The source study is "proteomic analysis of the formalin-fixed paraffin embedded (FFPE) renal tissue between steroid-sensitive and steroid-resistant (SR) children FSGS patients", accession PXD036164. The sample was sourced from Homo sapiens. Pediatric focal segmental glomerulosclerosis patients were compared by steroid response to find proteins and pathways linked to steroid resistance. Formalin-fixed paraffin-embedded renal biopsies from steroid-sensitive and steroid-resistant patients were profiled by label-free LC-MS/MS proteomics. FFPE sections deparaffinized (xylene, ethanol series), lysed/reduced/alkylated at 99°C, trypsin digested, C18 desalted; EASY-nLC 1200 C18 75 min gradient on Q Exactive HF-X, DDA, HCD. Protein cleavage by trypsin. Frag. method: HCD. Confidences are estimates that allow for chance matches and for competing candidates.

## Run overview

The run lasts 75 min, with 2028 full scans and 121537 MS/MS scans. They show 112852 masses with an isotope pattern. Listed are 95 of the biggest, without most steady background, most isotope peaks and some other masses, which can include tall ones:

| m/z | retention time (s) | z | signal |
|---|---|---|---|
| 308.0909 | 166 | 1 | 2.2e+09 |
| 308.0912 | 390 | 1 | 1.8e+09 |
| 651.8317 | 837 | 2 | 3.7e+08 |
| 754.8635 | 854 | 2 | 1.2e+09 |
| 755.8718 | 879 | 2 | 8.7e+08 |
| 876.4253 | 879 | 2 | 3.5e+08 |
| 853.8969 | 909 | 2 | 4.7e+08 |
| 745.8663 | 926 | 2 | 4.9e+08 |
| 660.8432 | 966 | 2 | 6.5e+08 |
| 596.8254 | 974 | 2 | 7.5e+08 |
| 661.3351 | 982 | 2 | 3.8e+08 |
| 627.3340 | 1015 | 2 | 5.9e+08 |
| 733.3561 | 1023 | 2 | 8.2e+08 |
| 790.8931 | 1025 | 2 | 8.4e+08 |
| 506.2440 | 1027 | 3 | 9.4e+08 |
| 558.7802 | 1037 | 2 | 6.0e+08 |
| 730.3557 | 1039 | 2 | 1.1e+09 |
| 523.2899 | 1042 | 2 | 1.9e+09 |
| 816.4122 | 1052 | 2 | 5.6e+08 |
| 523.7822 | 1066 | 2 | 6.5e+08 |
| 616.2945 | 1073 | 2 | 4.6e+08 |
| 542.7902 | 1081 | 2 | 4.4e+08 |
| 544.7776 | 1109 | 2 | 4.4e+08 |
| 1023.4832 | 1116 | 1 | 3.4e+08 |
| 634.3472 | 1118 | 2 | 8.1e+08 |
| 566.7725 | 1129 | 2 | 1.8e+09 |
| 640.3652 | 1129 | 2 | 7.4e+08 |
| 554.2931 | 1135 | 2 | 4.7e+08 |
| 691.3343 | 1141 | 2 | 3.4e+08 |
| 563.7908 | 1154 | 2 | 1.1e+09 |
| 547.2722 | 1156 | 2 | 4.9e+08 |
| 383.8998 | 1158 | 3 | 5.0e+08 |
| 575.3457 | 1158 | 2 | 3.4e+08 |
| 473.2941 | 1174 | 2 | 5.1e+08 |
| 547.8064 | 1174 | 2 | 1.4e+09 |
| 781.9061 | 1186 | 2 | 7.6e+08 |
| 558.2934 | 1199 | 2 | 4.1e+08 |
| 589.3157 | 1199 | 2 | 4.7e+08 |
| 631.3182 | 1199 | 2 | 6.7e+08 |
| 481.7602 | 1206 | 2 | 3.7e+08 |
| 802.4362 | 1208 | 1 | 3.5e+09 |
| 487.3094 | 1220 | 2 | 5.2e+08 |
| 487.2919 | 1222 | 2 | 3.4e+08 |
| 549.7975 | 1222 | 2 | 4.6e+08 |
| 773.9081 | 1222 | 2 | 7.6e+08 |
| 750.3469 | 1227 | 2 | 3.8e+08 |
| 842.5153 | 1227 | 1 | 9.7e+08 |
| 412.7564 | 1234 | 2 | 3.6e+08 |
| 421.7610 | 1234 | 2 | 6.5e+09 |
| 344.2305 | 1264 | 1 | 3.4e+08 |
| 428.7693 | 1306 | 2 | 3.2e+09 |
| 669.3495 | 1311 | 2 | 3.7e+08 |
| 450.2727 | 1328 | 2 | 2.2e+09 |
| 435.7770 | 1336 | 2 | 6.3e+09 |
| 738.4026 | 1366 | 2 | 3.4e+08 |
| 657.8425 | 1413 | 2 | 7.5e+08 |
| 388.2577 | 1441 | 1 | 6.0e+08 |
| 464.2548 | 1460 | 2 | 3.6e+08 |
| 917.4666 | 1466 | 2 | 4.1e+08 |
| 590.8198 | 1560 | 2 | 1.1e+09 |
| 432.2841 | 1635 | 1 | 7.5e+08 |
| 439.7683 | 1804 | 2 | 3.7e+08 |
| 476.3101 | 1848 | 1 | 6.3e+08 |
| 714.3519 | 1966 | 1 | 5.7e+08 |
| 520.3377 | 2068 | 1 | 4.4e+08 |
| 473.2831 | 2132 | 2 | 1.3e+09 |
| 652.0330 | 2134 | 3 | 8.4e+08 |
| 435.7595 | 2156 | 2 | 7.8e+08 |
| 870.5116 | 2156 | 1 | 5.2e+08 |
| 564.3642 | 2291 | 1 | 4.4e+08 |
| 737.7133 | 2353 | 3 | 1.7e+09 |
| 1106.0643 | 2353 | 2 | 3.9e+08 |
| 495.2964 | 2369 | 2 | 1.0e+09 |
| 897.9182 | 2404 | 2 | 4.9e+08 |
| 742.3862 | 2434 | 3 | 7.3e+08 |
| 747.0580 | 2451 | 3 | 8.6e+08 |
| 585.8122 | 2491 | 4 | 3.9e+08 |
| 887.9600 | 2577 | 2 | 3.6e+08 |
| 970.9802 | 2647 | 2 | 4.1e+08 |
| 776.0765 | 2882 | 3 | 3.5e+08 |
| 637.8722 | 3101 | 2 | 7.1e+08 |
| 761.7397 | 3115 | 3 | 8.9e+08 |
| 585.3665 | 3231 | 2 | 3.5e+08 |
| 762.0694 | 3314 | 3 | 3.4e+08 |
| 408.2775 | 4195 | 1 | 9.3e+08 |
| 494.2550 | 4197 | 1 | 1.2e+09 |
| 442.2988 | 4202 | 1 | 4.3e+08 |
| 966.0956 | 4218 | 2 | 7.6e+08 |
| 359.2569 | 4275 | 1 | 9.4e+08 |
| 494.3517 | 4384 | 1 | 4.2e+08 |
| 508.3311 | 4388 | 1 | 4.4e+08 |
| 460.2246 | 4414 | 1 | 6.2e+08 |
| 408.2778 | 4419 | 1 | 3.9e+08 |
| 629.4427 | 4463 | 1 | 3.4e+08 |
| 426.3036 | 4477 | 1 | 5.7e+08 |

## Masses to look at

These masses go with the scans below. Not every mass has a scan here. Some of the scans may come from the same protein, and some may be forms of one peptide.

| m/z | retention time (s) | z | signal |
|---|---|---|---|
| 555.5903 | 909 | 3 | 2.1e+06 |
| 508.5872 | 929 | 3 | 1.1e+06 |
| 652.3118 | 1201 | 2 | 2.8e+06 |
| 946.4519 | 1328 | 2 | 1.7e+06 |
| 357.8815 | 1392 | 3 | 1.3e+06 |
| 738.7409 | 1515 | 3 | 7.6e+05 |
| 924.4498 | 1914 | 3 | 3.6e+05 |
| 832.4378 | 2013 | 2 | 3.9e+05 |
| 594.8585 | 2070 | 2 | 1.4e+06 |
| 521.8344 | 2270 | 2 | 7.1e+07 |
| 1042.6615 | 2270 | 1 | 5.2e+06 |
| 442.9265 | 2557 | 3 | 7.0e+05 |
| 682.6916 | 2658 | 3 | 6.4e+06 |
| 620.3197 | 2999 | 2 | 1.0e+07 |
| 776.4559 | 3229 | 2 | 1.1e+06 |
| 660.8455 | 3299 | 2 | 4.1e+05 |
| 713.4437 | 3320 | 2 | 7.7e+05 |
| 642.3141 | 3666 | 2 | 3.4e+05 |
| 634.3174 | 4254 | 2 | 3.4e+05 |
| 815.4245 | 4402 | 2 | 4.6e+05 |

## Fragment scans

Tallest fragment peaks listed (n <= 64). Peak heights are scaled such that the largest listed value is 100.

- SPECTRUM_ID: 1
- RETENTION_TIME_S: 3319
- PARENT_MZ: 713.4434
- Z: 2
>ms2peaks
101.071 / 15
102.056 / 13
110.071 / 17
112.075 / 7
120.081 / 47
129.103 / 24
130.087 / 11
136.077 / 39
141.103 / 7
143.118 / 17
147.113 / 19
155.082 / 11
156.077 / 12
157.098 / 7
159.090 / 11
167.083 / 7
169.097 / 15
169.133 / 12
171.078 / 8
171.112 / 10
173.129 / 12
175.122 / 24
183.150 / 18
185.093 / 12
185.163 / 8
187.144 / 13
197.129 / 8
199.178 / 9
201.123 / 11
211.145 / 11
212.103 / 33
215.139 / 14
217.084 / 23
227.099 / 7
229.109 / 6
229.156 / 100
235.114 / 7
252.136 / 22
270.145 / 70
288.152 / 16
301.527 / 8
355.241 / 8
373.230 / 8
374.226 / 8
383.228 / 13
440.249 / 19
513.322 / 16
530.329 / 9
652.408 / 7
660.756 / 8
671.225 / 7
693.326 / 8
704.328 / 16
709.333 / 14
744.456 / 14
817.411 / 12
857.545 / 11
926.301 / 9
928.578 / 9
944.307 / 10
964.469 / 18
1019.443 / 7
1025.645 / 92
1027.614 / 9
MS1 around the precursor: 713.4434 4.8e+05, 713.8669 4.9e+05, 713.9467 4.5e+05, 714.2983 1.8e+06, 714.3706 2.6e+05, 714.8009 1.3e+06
Top hit: VSTLPAITLK(fo)LGGK (prob. 85%)
Protein: Cathepsin D (CTSD, P07339)
Matched peaks:
mz,ion
129.103,y1-H2O
130.087,y1-NH3
147.113,y1
169.097,b2-H2O
270.145,b3-H2O
288.152,b3
383.228,b4-H2O
513.322,y10++
530.329,y5
744.456,y7
857.545,y8
928.578,y9
1025.645,y10

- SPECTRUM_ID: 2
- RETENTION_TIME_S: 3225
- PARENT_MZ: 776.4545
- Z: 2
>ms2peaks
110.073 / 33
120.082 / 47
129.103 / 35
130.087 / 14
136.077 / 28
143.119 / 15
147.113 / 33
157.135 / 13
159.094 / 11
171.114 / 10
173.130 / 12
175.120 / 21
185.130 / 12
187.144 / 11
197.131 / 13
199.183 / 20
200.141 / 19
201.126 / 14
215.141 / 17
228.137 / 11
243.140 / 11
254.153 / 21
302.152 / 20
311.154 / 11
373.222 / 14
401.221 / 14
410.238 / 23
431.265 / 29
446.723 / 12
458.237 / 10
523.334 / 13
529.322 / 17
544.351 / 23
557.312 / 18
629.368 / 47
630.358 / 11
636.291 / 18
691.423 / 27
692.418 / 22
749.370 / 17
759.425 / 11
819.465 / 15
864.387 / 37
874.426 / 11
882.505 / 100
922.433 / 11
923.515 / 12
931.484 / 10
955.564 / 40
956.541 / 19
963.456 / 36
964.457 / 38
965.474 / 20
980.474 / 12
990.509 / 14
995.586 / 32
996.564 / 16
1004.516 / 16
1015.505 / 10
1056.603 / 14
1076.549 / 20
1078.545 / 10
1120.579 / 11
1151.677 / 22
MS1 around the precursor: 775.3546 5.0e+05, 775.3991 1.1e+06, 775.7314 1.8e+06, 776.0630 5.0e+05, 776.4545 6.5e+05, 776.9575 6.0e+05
Top hit: FPGVGVLPGVPTGAGVK (prob. 99%)
Protein: Isoform 1 of Elastin (ELN, P15502-1) (or a close relative)
Matched peaks:
mz,ion
120.082,imm F
129.103,y1-H2O
130.087,y1-NH3
147.113,y1
228.137,AGV internal
254.153,PGV internal
302.152,b3
401.221,b4
431.265,y5
458.237,b5
557.312,b6
629.368,y7
882.505,y10
995.586,y11
1151.677,y13

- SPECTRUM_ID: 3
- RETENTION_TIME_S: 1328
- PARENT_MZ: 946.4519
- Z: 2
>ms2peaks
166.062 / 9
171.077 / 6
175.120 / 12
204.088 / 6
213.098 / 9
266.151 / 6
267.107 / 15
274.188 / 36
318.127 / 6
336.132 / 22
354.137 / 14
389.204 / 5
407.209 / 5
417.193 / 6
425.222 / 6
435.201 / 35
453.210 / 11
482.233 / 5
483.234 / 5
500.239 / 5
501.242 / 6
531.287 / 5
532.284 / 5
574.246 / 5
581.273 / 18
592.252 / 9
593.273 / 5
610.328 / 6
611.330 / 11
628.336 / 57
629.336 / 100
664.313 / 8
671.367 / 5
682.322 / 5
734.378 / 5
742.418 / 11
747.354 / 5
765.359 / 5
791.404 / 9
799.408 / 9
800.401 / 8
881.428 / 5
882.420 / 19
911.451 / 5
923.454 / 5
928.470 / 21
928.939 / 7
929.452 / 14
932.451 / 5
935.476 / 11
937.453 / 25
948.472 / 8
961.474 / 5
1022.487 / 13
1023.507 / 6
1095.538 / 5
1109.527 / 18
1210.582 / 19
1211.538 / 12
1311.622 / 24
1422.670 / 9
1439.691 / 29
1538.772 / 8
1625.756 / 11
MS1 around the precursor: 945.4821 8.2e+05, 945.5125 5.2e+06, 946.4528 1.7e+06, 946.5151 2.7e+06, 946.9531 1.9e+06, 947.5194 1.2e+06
Top hit: (fo)-HTSVQTTSSGSGPFTDVR (prob. 90%)
Protein: Fibronectin (FN1, P02751)
Matched peaks:
mz,ion
166.062,b1
175.120,y1
267.107,b2
274.188,y2
336.132,b3-H2O
354.137,b3
435.201,b4-H2O
453.210,b4
581.273,b5
664.313,b6-H2O
682.322,b6
734.378,y6
765.359,b7-H2O
791.404,y7
935.476,y9
937.453,prec-H2O++
1022.487,y10
1109.527,y11
1210.582,y12
1311.622,y13
1422.670,y14-NH3
1439.691,y14
1538.772,y15
1625.756,y16

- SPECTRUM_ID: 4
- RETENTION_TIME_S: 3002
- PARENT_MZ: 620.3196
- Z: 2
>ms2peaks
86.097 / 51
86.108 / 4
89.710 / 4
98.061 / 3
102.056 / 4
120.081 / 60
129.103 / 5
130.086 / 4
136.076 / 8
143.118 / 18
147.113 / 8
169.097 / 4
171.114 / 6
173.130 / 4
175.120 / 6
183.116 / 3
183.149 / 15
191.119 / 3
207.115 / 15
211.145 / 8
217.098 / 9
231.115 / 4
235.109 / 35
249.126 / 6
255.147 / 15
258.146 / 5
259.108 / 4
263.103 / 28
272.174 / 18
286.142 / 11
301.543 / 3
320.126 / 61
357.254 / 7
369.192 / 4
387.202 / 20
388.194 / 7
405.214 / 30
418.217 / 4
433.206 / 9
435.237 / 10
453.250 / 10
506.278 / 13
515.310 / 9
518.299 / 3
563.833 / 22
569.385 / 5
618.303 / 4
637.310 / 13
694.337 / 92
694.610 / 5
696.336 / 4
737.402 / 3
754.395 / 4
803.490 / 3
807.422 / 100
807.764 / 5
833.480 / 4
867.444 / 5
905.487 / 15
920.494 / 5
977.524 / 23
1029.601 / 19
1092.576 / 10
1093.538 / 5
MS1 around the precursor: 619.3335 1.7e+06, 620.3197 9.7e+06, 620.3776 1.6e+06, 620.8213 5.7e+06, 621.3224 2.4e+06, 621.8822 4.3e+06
Top hit: FDGILGMAYPR (prob. 99%)
Protein: Cathepsin D (CTSD, P07339)
Matched peaks:
mz,ion
86.097,imm L/I
120.081,imm F
136.076,imm Y
143.118,GI-CO internal
171.114,GI internal
175.120,y1
235.109,a2
255.147,y2-NH3
263.103,b2
272.174,y2
286.142,DGI internal
320.126,b3
405.214,a4
418.217,y3-NH3
433.206,b4
435.237,y3
506.278,y4
637.310,y5
694.337,y6
807.422,y7
920.494,y8
977.524,y9

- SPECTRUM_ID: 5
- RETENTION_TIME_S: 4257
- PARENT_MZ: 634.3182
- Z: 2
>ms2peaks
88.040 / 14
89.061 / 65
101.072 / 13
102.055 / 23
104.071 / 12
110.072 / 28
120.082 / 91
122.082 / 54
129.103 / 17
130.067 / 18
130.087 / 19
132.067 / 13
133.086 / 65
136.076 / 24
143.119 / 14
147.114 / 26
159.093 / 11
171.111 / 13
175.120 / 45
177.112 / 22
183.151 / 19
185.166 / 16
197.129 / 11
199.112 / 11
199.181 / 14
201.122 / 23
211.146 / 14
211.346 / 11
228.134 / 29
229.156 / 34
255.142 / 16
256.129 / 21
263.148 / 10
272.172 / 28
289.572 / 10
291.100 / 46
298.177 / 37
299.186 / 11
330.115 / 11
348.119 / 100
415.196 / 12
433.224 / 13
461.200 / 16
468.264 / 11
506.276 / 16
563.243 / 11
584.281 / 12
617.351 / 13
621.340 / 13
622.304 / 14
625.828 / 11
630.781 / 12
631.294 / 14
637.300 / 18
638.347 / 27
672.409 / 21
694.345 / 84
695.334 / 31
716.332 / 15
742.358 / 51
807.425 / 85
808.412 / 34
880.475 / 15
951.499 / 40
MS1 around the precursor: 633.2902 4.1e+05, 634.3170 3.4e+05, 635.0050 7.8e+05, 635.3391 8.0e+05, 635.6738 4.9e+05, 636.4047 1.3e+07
Relative to scan 4, the neutral mass is about 28.00 Da heavier. The peaks in common include that scan's y1, y2, y4, y6 and y7. Shifted by that mass: that scan's b2 to 291.100, b3 to 348.119, b4 to 461.200.
Top hit: (fo)-FDGILGMAYPR (prob. 80%)
Protein: Cathepsin D (CTSD, P07339), if the peptide is right
Matched peaks:
mz,ion
88.040,imm D
120.082,imm F
136.076,imm Y
175.120,y1
255.142,y2-NH3
272.172,y2
291.100,b2
330.115,b3-H2O
348.119,b3
461.200,b4
506.276,y4
694.345,y6
807.425,y7

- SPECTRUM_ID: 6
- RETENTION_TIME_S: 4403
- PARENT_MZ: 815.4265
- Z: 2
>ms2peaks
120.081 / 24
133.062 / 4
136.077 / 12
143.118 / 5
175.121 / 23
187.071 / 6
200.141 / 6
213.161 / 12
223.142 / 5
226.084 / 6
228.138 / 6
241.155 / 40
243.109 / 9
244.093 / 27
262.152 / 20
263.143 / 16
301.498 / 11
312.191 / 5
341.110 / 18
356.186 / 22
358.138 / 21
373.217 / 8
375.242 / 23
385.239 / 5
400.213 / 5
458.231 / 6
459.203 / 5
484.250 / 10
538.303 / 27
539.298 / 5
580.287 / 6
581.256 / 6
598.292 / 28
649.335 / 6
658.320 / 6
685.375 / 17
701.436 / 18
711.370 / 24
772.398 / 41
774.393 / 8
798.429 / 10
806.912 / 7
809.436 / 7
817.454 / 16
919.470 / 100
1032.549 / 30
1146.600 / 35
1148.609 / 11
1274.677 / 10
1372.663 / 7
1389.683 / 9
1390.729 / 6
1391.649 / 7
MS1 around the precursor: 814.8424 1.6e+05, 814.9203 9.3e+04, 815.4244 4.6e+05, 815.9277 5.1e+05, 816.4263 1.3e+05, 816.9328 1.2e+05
Top hit: (fo)-LVDQNIFSFYLSR (prob. 80%)
Protein: Cathepsin D (CTSD, P07339), if the peptide is right
Matched peaks:
mz,ion
120.081,imm F
136.077,imm Y
175.121,y1
200.141,NI-CO internal
213.161,a2
223.142,b2-H2O
228.138,NI internal
241.155,b2
243.109,QN internal
244.093,DQ internal
262.152,y2
356.186,b3
358.138,DQN internal
375.242,y3
484.250,b4
538.303,y4
580.287,b5-H2O
581.256,b5-NH3
598.292,b5
685.375,y5
711.370,b6
772.398,y6
806.912,prec-NH3++
919.470,y7
1032.549,y8
1146.600,y9
1274.677,y10
1372.663,y11-NH3
1389.683,y11

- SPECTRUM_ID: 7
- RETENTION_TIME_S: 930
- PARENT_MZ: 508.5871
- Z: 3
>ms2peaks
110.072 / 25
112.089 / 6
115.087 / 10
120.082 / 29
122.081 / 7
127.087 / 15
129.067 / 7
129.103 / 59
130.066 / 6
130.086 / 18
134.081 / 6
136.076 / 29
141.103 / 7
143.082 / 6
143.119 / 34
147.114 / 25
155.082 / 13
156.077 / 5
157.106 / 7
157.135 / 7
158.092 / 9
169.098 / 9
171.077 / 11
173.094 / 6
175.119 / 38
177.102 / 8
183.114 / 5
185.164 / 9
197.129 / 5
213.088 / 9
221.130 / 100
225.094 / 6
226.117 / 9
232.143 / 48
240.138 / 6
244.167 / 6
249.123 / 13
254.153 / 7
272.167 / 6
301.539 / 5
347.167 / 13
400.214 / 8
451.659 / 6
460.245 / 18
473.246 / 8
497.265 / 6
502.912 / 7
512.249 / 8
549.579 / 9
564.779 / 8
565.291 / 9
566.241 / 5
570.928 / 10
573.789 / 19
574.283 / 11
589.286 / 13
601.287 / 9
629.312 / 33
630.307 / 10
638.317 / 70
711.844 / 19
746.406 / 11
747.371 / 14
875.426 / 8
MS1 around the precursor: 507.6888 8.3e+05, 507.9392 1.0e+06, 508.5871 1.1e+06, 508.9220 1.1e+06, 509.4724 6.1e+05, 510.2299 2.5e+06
Top hit: TFEEK(me)QGTEIDGR (prob. 65%) / TFEE(me)KQGTEIDGR (prob. 20%)
The doubt is over which residue is modified.
Protein: Nucleolin (NCL, P19338)
Matched peaks, assuming the first:
mz,ion
120.082,imm F
158.092,y1-NH3
175.119,y1
221.130,a2
232.143,y2
249.123,b2
347.167,y3
460.245,y4
502.912,prec-NH3+++
564.779,y10-H2O++
573.789,y10++
589.286,y5
629.312,y11-H2O++
638.317,y11++
711.844,y12++
747.371,y7
875.426,y8

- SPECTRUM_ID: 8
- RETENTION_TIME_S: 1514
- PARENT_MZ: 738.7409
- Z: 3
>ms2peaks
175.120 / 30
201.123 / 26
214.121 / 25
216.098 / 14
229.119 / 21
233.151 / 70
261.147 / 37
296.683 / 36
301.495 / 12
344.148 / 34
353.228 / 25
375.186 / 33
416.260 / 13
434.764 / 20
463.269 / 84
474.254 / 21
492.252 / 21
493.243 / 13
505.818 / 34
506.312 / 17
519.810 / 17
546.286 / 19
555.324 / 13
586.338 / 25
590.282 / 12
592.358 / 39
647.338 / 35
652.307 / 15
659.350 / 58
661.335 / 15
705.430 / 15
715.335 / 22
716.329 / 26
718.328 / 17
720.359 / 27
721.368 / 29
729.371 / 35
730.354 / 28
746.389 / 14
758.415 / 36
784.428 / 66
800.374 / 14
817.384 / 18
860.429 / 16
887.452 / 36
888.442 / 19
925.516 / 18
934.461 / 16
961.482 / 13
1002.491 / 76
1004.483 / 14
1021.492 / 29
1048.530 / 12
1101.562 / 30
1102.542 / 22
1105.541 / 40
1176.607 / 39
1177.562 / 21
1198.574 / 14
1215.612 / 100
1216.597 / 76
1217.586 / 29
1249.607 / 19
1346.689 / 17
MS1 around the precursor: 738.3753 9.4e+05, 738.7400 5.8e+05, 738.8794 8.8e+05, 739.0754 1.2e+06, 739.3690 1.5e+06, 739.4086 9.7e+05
Top hit: K(me)AGIAHLYGIAGSTNVTGDQVK (prob. 35%)
Protein: Fructose-1,6-bisphosphatase 1 (FBP1, P09467), if the peptide is right
Matched peaks:
mz,ion
216.098,AGS internal
296.683,b6++
353.228,b7++
434.764,b8++
463.269,b9++
519.810,b10++
546.286,y5
555.324,b11++
592.358,b6
647.338,y6
705.430,b7
729.371,y7-NH3
746.389,y15-H2O++
784.428,b16++
925.516,b9
961.482,y9
1048.530,y10
1105.541,y11
1176.607,y12
1346.689,y14

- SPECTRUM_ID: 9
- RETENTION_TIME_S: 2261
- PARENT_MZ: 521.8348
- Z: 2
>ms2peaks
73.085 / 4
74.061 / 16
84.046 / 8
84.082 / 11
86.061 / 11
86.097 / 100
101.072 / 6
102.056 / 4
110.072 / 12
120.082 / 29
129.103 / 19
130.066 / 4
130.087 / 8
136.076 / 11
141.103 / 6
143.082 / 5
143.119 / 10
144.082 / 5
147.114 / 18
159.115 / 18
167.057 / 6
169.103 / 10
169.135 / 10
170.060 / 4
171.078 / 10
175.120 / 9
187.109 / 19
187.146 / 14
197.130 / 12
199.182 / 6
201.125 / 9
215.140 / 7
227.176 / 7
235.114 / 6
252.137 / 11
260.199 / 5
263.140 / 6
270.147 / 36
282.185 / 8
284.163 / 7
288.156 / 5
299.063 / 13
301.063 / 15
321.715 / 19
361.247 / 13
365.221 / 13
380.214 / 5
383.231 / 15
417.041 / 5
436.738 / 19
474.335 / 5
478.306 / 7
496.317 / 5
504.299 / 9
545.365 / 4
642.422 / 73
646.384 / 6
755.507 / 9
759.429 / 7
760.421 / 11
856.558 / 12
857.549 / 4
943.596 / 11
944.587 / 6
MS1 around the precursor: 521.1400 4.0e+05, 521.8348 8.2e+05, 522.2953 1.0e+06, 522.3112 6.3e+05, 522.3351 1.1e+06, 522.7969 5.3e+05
Relative to scan 1, the neutral mass is about 383.22 Da lighter. Shared peaks include scan 1's b3 and y1. Shifted by that mass, divided by the ion's charge: that scan's y7 to 361.247 (y3 here), y8 to 474.335 (y4 here), y9 to 545.365 (y5 here), y10 to 642.422 (y6 here), y10++ to 321.715 (y6++ here).
Top hit: VSTLPAITLK (prob. 99%)
Protein: Cathepsin D (CTSD, P07339)
Matched peaks:
mz,ion
74.061,imm T
84.082,imm K-NH3
86.097,imm L/I
129.103,y1-H2O
130.087,y1-NH3
147.114,y1
159.115,a2
187.109,b2
187.146,TL-CO internal
197.130,TL-H2O internal
215.140,TL internal
260.199,y2
270.147,b3-H2O
282.185,LPA internal
288.156,b3
321.715,y6++
361.247,y3
383.231,b4-H2O
474.335,y4
496.317,PAITL internal
545.365,y5
642.422,y6
755.507,y7
856.558,y8
943.596,y9

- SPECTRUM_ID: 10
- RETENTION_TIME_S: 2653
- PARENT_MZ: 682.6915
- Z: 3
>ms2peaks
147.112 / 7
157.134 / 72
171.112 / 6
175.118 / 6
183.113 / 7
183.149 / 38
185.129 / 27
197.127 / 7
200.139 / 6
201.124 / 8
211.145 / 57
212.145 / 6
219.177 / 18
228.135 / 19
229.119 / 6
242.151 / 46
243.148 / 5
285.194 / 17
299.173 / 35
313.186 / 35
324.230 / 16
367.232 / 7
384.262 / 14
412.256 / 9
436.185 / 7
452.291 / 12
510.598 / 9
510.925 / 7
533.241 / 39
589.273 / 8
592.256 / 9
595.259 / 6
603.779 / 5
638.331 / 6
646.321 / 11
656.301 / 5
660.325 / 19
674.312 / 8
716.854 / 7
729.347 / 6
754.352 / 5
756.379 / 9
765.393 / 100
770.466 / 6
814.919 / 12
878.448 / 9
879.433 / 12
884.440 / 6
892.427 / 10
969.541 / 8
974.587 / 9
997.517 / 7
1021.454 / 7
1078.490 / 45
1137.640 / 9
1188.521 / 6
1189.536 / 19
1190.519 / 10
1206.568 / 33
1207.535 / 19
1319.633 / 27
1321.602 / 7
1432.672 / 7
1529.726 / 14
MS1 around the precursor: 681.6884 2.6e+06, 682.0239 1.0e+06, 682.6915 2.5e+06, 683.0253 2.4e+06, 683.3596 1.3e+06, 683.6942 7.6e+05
Top hit: AIGAVPLIQGEYM(cam)IPC(cam)EK (prob. 40%) / AIGAVPLIQGE(cam)YMIPC(cam)EK (prob. 35%)
The doubt is over which residue is modified.
Protein: Cathepsin D (CTSD, P07339), if the peptide is right
Matched peaks, assuming the first:
mz,ion
147.112,y1
157.134,a2
185.129,b2
228.135,GAV internal
242.151,b3
285.194,a4
299.173,IQG internal
313.186,b4
324.230,PLI internal
384.262,a5
412.256,b5
436.185,y3
533.241,y4
592.256,y9++
646.321,y5
656.301,y10++

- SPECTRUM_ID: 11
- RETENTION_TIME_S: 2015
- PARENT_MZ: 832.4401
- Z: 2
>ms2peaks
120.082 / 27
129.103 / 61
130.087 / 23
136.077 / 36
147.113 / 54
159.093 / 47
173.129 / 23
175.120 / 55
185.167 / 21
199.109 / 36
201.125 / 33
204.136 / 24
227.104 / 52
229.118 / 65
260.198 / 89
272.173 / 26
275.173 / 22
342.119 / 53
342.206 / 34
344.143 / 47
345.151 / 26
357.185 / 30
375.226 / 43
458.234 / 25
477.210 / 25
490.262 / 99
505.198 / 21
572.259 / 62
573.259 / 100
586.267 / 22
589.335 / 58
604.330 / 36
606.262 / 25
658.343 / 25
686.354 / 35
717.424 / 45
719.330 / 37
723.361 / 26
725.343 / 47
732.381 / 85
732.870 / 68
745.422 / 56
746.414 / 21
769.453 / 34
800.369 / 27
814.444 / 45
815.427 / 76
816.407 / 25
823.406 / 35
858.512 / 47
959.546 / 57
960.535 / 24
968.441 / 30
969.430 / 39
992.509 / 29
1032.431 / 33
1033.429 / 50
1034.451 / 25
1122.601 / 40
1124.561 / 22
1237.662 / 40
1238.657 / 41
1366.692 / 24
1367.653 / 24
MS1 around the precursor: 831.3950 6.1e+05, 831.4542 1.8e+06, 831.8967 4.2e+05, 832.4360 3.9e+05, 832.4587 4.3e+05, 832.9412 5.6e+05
Top hit: LSPEDYTLK(fo)VSQAGK (prob. 90%)
Protein: Cathepsin D (CTSD, P07339)
Matched peaks:
mz,ion
129.103,y1-H2O
130.087,y1-NH3
136.077,imm Y
147.113,y1
173.129,a2
201.125,b2
204.136,y2
275.173,y3
490.262,y5
505.198,PEDY internal
589.335,y6
686.354,b12-H2O++
719.330,PEDYTL internal
723.361,y13-H2O++
732.381,y13++
745.422,y7
858.512,y8
959.546,y9
1237.662,y11
1238.657,y11 M+1
1366.692,y12

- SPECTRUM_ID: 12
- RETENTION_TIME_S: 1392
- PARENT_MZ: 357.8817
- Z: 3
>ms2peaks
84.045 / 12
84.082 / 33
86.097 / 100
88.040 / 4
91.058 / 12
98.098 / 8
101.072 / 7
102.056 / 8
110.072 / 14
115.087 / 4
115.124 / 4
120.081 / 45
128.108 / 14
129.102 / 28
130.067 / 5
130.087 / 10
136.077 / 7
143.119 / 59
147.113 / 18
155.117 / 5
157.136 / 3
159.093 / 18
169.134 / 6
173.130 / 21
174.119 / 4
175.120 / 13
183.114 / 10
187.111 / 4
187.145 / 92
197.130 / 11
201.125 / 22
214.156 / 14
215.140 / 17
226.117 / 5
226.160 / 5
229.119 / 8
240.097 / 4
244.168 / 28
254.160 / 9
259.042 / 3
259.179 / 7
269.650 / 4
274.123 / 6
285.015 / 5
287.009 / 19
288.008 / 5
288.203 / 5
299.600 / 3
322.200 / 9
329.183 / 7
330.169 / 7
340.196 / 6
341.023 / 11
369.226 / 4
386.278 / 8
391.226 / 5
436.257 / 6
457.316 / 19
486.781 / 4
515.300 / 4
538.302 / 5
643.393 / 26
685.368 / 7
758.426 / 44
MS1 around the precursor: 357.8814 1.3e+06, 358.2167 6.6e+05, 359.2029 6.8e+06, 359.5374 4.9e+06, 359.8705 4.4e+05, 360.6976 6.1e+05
Top hit: VTLDWAK(me)PK (prob. 90%)
Protein: Nucleolin (NCL, P19338)
Matched peaks:
mz,ion
84.082,imm K-NH3
86.097,imm L/I
88.040,imm D
129.102,y1-H2O
130.087,y1-NH3
147.113,y1
159.093,imm W
173.130,a2
183.114,b2-H2O
201.125,b2
244.168,y2
322.200,y5++
330.169,TLD internal
386.278,y3
436.257,y7++
457.316,y4
486.781,y8++
643.393,y5
758.426,y6

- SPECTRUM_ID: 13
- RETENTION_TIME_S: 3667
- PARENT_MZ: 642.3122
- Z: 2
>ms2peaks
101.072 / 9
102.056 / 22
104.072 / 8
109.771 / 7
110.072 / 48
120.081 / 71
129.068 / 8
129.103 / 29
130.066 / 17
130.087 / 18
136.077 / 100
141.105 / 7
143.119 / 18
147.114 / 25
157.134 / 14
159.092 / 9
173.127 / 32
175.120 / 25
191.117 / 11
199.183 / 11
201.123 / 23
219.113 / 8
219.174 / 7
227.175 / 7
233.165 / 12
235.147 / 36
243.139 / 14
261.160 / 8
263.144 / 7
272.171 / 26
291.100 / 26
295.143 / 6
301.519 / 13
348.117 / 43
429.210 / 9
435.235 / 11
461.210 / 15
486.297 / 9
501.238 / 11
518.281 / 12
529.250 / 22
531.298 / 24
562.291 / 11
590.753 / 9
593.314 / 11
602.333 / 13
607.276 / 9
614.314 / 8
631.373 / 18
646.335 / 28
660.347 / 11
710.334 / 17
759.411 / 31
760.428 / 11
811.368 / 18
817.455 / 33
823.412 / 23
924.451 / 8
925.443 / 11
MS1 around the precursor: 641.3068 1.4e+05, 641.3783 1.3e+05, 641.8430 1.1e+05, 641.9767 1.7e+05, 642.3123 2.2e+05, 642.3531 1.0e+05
Relative to scan 4, the neutral mass is about 43.99 Da heavier. The peaks in common include that scan's y1, y2 and y3.
Top hit: (fo)-FDGILGM(ox)AYPR (prob. 85%)
Protein: Cathepsin D (CTSD, P07339)
Matched peaks:
mz,ion
120.081,imm F
136.077,imm Y
175.120,y1
272.171,y2
291.100,b2
348.117,b3
435.235,y3
461.210,b4
646.335,y6-CH4SO
710.334,y6
823.412,y7

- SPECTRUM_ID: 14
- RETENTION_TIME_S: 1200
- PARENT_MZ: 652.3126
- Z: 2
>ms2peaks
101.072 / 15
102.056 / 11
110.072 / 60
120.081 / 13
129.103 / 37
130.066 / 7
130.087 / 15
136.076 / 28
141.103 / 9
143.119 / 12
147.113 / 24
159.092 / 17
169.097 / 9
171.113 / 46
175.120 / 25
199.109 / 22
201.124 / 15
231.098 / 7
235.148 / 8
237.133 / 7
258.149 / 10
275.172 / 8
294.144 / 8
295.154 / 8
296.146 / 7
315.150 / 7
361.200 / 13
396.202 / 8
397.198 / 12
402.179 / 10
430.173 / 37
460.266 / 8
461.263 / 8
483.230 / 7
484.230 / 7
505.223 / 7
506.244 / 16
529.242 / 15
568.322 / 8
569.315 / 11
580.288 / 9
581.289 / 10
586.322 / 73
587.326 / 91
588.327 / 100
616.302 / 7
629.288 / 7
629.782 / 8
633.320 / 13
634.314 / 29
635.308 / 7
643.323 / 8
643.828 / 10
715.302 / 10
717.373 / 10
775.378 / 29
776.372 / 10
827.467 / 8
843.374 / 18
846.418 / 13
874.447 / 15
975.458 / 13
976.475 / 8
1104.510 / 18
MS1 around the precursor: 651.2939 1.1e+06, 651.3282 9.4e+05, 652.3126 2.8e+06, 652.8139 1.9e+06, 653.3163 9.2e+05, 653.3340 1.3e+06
Top hit: (fo)-TYHVGEQWQK (prob. 80%)
Protein: Fibronectin (FN1, P02751), if the peptide is right
Matched peaks:
mz,ion
101.072,imm Q
102.056,a1
110.072,imm H
129.103,y1-H2O
130.087,y1-NH3
136.076,imm Y
147.113,y1
159.092,imm W
258.149,y2-NH3
275.172,y2
402.179,a3
430.173,b3
529.242,b4
715.302,b6
775.378,y6
843.374,b7
874.447,y7

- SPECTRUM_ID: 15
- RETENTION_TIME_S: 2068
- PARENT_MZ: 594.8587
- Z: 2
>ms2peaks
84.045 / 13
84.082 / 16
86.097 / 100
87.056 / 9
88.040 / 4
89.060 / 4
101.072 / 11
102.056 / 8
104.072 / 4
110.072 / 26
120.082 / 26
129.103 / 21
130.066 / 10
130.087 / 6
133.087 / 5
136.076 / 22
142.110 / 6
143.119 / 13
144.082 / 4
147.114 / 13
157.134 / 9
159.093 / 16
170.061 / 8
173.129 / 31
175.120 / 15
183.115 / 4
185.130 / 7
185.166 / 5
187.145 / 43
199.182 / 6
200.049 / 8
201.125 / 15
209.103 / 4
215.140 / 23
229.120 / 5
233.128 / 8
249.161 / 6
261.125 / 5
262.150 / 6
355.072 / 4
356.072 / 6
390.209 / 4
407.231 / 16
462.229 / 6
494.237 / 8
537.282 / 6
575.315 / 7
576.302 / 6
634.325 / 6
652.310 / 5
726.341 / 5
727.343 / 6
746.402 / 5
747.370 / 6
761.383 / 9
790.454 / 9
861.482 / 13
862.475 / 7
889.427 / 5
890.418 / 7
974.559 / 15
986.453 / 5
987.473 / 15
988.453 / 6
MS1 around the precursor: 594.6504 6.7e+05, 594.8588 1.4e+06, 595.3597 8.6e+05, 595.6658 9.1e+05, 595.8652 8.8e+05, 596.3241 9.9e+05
Top hit: TLLAK(fo)NLPYK (prob. 90%)
Protein: Nucleolin (NCL, P19338)
Matched peaks:
mz,ion
84.082,imm K-NH3
86.097,imm L/I
87.056,imm N
129.103,y1-H2O
130.087,y1-NH3
136.076,imm Y
147.114,y1
187.145,a2
215.140,b2
390.209,y3-NH3
407.231,y3
790.454,y6
861.482,y7
974.559,y8

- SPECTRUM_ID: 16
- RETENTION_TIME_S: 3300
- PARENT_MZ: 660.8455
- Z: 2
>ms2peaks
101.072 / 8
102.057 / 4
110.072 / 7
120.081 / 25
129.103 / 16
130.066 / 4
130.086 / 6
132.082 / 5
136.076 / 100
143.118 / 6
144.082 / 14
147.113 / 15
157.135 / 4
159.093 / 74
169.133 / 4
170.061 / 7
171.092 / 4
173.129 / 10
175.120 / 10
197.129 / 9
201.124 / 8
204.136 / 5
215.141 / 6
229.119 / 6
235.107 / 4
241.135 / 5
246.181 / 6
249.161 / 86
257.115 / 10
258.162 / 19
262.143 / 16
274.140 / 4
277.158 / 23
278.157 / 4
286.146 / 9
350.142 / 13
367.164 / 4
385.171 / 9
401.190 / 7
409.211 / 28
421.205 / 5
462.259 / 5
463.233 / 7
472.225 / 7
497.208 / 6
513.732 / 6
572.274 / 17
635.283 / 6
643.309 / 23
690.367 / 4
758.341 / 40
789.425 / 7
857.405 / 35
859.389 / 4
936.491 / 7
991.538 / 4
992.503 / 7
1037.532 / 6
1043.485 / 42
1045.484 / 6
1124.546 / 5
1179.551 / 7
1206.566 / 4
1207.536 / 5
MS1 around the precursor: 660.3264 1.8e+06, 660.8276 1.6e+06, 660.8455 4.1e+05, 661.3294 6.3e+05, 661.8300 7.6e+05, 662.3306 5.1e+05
Top hit: (fo)-DLQFVEVTDVK (prob. 25%)
Protein: Fibronectin (FN1, P02751), if the peptide is right
Matched peaks:
mz,ion
101.072,imm Q
120.081,imm F
129.103,y1-H2O
130.086,y1-NH3
147.113,y1
229.119,a2
246.181,y2
257.115,b2
367.164,b3-H2O
385.171,b3
462.259,y4
690.367,y6
789.425,y7
936.491,y8

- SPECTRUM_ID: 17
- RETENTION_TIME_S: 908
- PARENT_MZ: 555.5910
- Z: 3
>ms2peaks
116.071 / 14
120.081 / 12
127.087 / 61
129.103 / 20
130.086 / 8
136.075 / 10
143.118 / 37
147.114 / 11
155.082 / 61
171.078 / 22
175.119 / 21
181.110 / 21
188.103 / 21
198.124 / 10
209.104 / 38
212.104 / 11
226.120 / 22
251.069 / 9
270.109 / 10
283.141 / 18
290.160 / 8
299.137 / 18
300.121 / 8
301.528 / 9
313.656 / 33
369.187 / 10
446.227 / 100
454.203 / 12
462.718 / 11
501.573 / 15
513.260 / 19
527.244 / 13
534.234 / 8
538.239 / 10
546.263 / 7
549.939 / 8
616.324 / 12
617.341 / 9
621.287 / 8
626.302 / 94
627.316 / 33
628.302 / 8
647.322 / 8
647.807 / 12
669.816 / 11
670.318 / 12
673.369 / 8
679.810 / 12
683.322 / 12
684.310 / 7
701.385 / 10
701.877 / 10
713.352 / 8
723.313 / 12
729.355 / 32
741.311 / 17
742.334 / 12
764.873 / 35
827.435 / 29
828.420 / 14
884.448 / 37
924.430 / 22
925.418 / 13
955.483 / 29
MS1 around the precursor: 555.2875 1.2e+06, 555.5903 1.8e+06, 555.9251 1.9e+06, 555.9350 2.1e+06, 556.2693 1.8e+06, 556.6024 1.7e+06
Top hit: GPDGPP(ox)GFP(ox)GQP(ox)GSHGR (prob. 70%)
Protein: Collagen alpha-4(IV) chain (COL4A4, P53420), if the peptide is right
Matched peaks:
mz,ion
120.081,imm F
127.087,a2
155.082,b2
175.119,y1
270.109,b3
299.137,P(ox)GQ internal
313.656,y6++
454.203,y9-NH3++
462.718,y9++
513.260,y5
527.244,y10-H2O++
621.287,y12++
626.302,y6
669.816,y13++
670.318,y13++ M+1
723.313,b8-H2O
924.430,y9

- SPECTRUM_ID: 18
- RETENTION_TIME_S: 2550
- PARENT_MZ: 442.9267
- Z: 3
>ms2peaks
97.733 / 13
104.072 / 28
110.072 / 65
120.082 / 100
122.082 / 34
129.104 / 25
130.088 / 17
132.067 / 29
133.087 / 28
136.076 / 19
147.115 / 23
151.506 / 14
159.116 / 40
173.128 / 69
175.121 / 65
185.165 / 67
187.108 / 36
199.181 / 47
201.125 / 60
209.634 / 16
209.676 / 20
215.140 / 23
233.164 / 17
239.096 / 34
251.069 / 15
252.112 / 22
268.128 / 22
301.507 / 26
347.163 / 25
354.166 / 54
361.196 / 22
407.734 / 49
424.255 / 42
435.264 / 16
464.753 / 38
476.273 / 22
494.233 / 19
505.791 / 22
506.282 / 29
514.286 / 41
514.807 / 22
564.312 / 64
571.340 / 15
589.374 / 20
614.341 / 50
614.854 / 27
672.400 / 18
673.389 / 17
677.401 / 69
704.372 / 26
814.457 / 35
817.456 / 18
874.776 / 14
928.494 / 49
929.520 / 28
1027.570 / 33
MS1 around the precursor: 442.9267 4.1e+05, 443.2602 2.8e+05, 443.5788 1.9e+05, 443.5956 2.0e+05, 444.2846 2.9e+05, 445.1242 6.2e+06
Top hit: VSIVNHLEFLR (prob. 99%)
Protein: E3 ubiquitin-protein ligase HUWE1 (HUWE1, Q7Z6Z7)
Matched peaks:
mz,ion
110.072,imm H
120.082,imm F
159.116,a2
173.128,SI-CO internal
175.121,y1
187.108,b2
201.125,SI internal
407.734,y6++
435.264,y3
464.753,y7++
494.233,NHLE internal
514.286,y8++
564.312,y4
614.341,y10++
677.401,y5
814.457,y6
928.494,y7
1027.570,y8

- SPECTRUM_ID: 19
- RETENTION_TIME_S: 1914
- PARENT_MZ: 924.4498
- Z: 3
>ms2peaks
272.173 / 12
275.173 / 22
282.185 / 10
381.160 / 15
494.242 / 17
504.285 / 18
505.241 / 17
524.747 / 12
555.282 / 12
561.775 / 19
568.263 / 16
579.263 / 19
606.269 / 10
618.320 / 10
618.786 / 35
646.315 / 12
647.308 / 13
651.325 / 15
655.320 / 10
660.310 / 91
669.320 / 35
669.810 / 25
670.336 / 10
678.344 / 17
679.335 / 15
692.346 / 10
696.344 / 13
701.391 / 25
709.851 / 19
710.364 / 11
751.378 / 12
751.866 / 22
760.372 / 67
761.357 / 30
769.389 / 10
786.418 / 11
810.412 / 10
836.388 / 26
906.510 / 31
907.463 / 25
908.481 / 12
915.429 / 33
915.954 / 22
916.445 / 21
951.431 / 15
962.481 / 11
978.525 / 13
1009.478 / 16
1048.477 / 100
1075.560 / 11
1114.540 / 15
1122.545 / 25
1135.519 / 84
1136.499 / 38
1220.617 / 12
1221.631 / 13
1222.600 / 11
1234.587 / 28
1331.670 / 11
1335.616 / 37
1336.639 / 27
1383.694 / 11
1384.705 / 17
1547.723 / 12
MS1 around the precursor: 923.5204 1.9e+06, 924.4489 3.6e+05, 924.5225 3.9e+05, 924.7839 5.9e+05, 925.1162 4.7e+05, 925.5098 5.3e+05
Top hit: (fo)-TNHIGHTGYLNTVTVSPDGSLC(cam)ASGGK (prob. 35%)
Protein: Small ribosomal subunit protein RACK1 (RACK1, P63244), if the peptide is right
Matched peaks:
mz,ion
381.160,b3
494.242,b4
524.747,y11++
561.775,b10++
568.263,y12++
579.263,y6
660.310,b12-H2O++
669.320,b12++
692.346,y7
709.851,b13-H2O++
760.372,b14-H2O++
769.389,b14++
810.412,b15-NH3++
951.431,y10
1048.477,y11
1122.545,b10
1135.519,y12
1234.587,y13

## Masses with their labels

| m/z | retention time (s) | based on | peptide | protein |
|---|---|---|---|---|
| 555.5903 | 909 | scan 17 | GPDGPP(ox)GFP(ox)GQP(ox)GSHGR (uncertain) | COL4A4, if the peptide is right |
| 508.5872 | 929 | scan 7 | TFEEK(me)QGTEIDGR (site uncertain) | NCL |
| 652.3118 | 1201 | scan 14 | (fo)-TYHVGEQWQK (uncertain) | FN1, if the peptide is right |
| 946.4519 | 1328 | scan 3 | (fo)-HTSVQTTSSGSGPFTDVR | FN1 |
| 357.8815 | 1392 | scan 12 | VTLDWAK(me)PK | NCL |
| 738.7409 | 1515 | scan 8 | K(me)AGIAHLYGIAGSTNVTGDQVK (only a guess) | FBP1, if the peptide is right |
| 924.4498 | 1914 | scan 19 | (fo)-TNHIGHTGYLNTVTVSPDGSLC(cam)ASGGK (only a guess) | RACK1, if the peptide is right |
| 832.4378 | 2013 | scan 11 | LSPEDYTLK(fo)VSQAGK | CTSD |
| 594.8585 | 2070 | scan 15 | TLLAK(fo)NLPYK | NCL |
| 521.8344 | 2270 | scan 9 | VSTLPAITLK | CTSD |
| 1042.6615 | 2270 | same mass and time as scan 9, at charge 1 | VSTLPAITLK | CTSD |
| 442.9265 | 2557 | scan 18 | VSIVNHLEFLR | HUWE1 |
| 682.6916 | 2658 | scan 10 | AIGAVPLIQGEYM(cam)IPC(cam)EK (only a guess) | CTSD, if the peptide is right |
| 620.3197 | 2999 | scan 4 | FDGILGMAYPR | CTSD |
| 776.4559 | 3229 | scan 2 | FPGVGVLPGVPTGAGVK | ELN (or a close relative) |
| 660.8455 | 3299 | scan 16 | (fo)-DLQFVEVTDVK (only a guess) | FN1, if the peptide is right |
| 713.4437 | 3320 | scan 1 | VSTLPAITLK(fo)LGGK | CTSD |
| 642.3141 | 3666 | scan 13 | (fo)-FDGILGM(ox)AYPR | CTSD |
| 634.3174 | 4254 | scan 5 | (fo)-FDGILGMAYPR (uncertain) | CTSD, if the peptide is right |
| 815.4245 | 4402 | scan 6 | (fo)-LVDQNIFSFYLSR (uncertain) | CTSD, if the peptide is right |

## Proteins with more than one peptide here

- Scans 1, 4, 9, 11 and 13: 4 peptides of Cathepsin D (CTSD, P07339). These scans cover residues 195-205, 332-345 and 349-363 of its 412 residues. Scans 5, 6 and 10 may belong here too.
- Scans 7, 12 and 15: 3 peptides of Nucleolin (NCL, P19338). These scans cover residues 394-403, 445-457 and 640-648 of its 710 residues.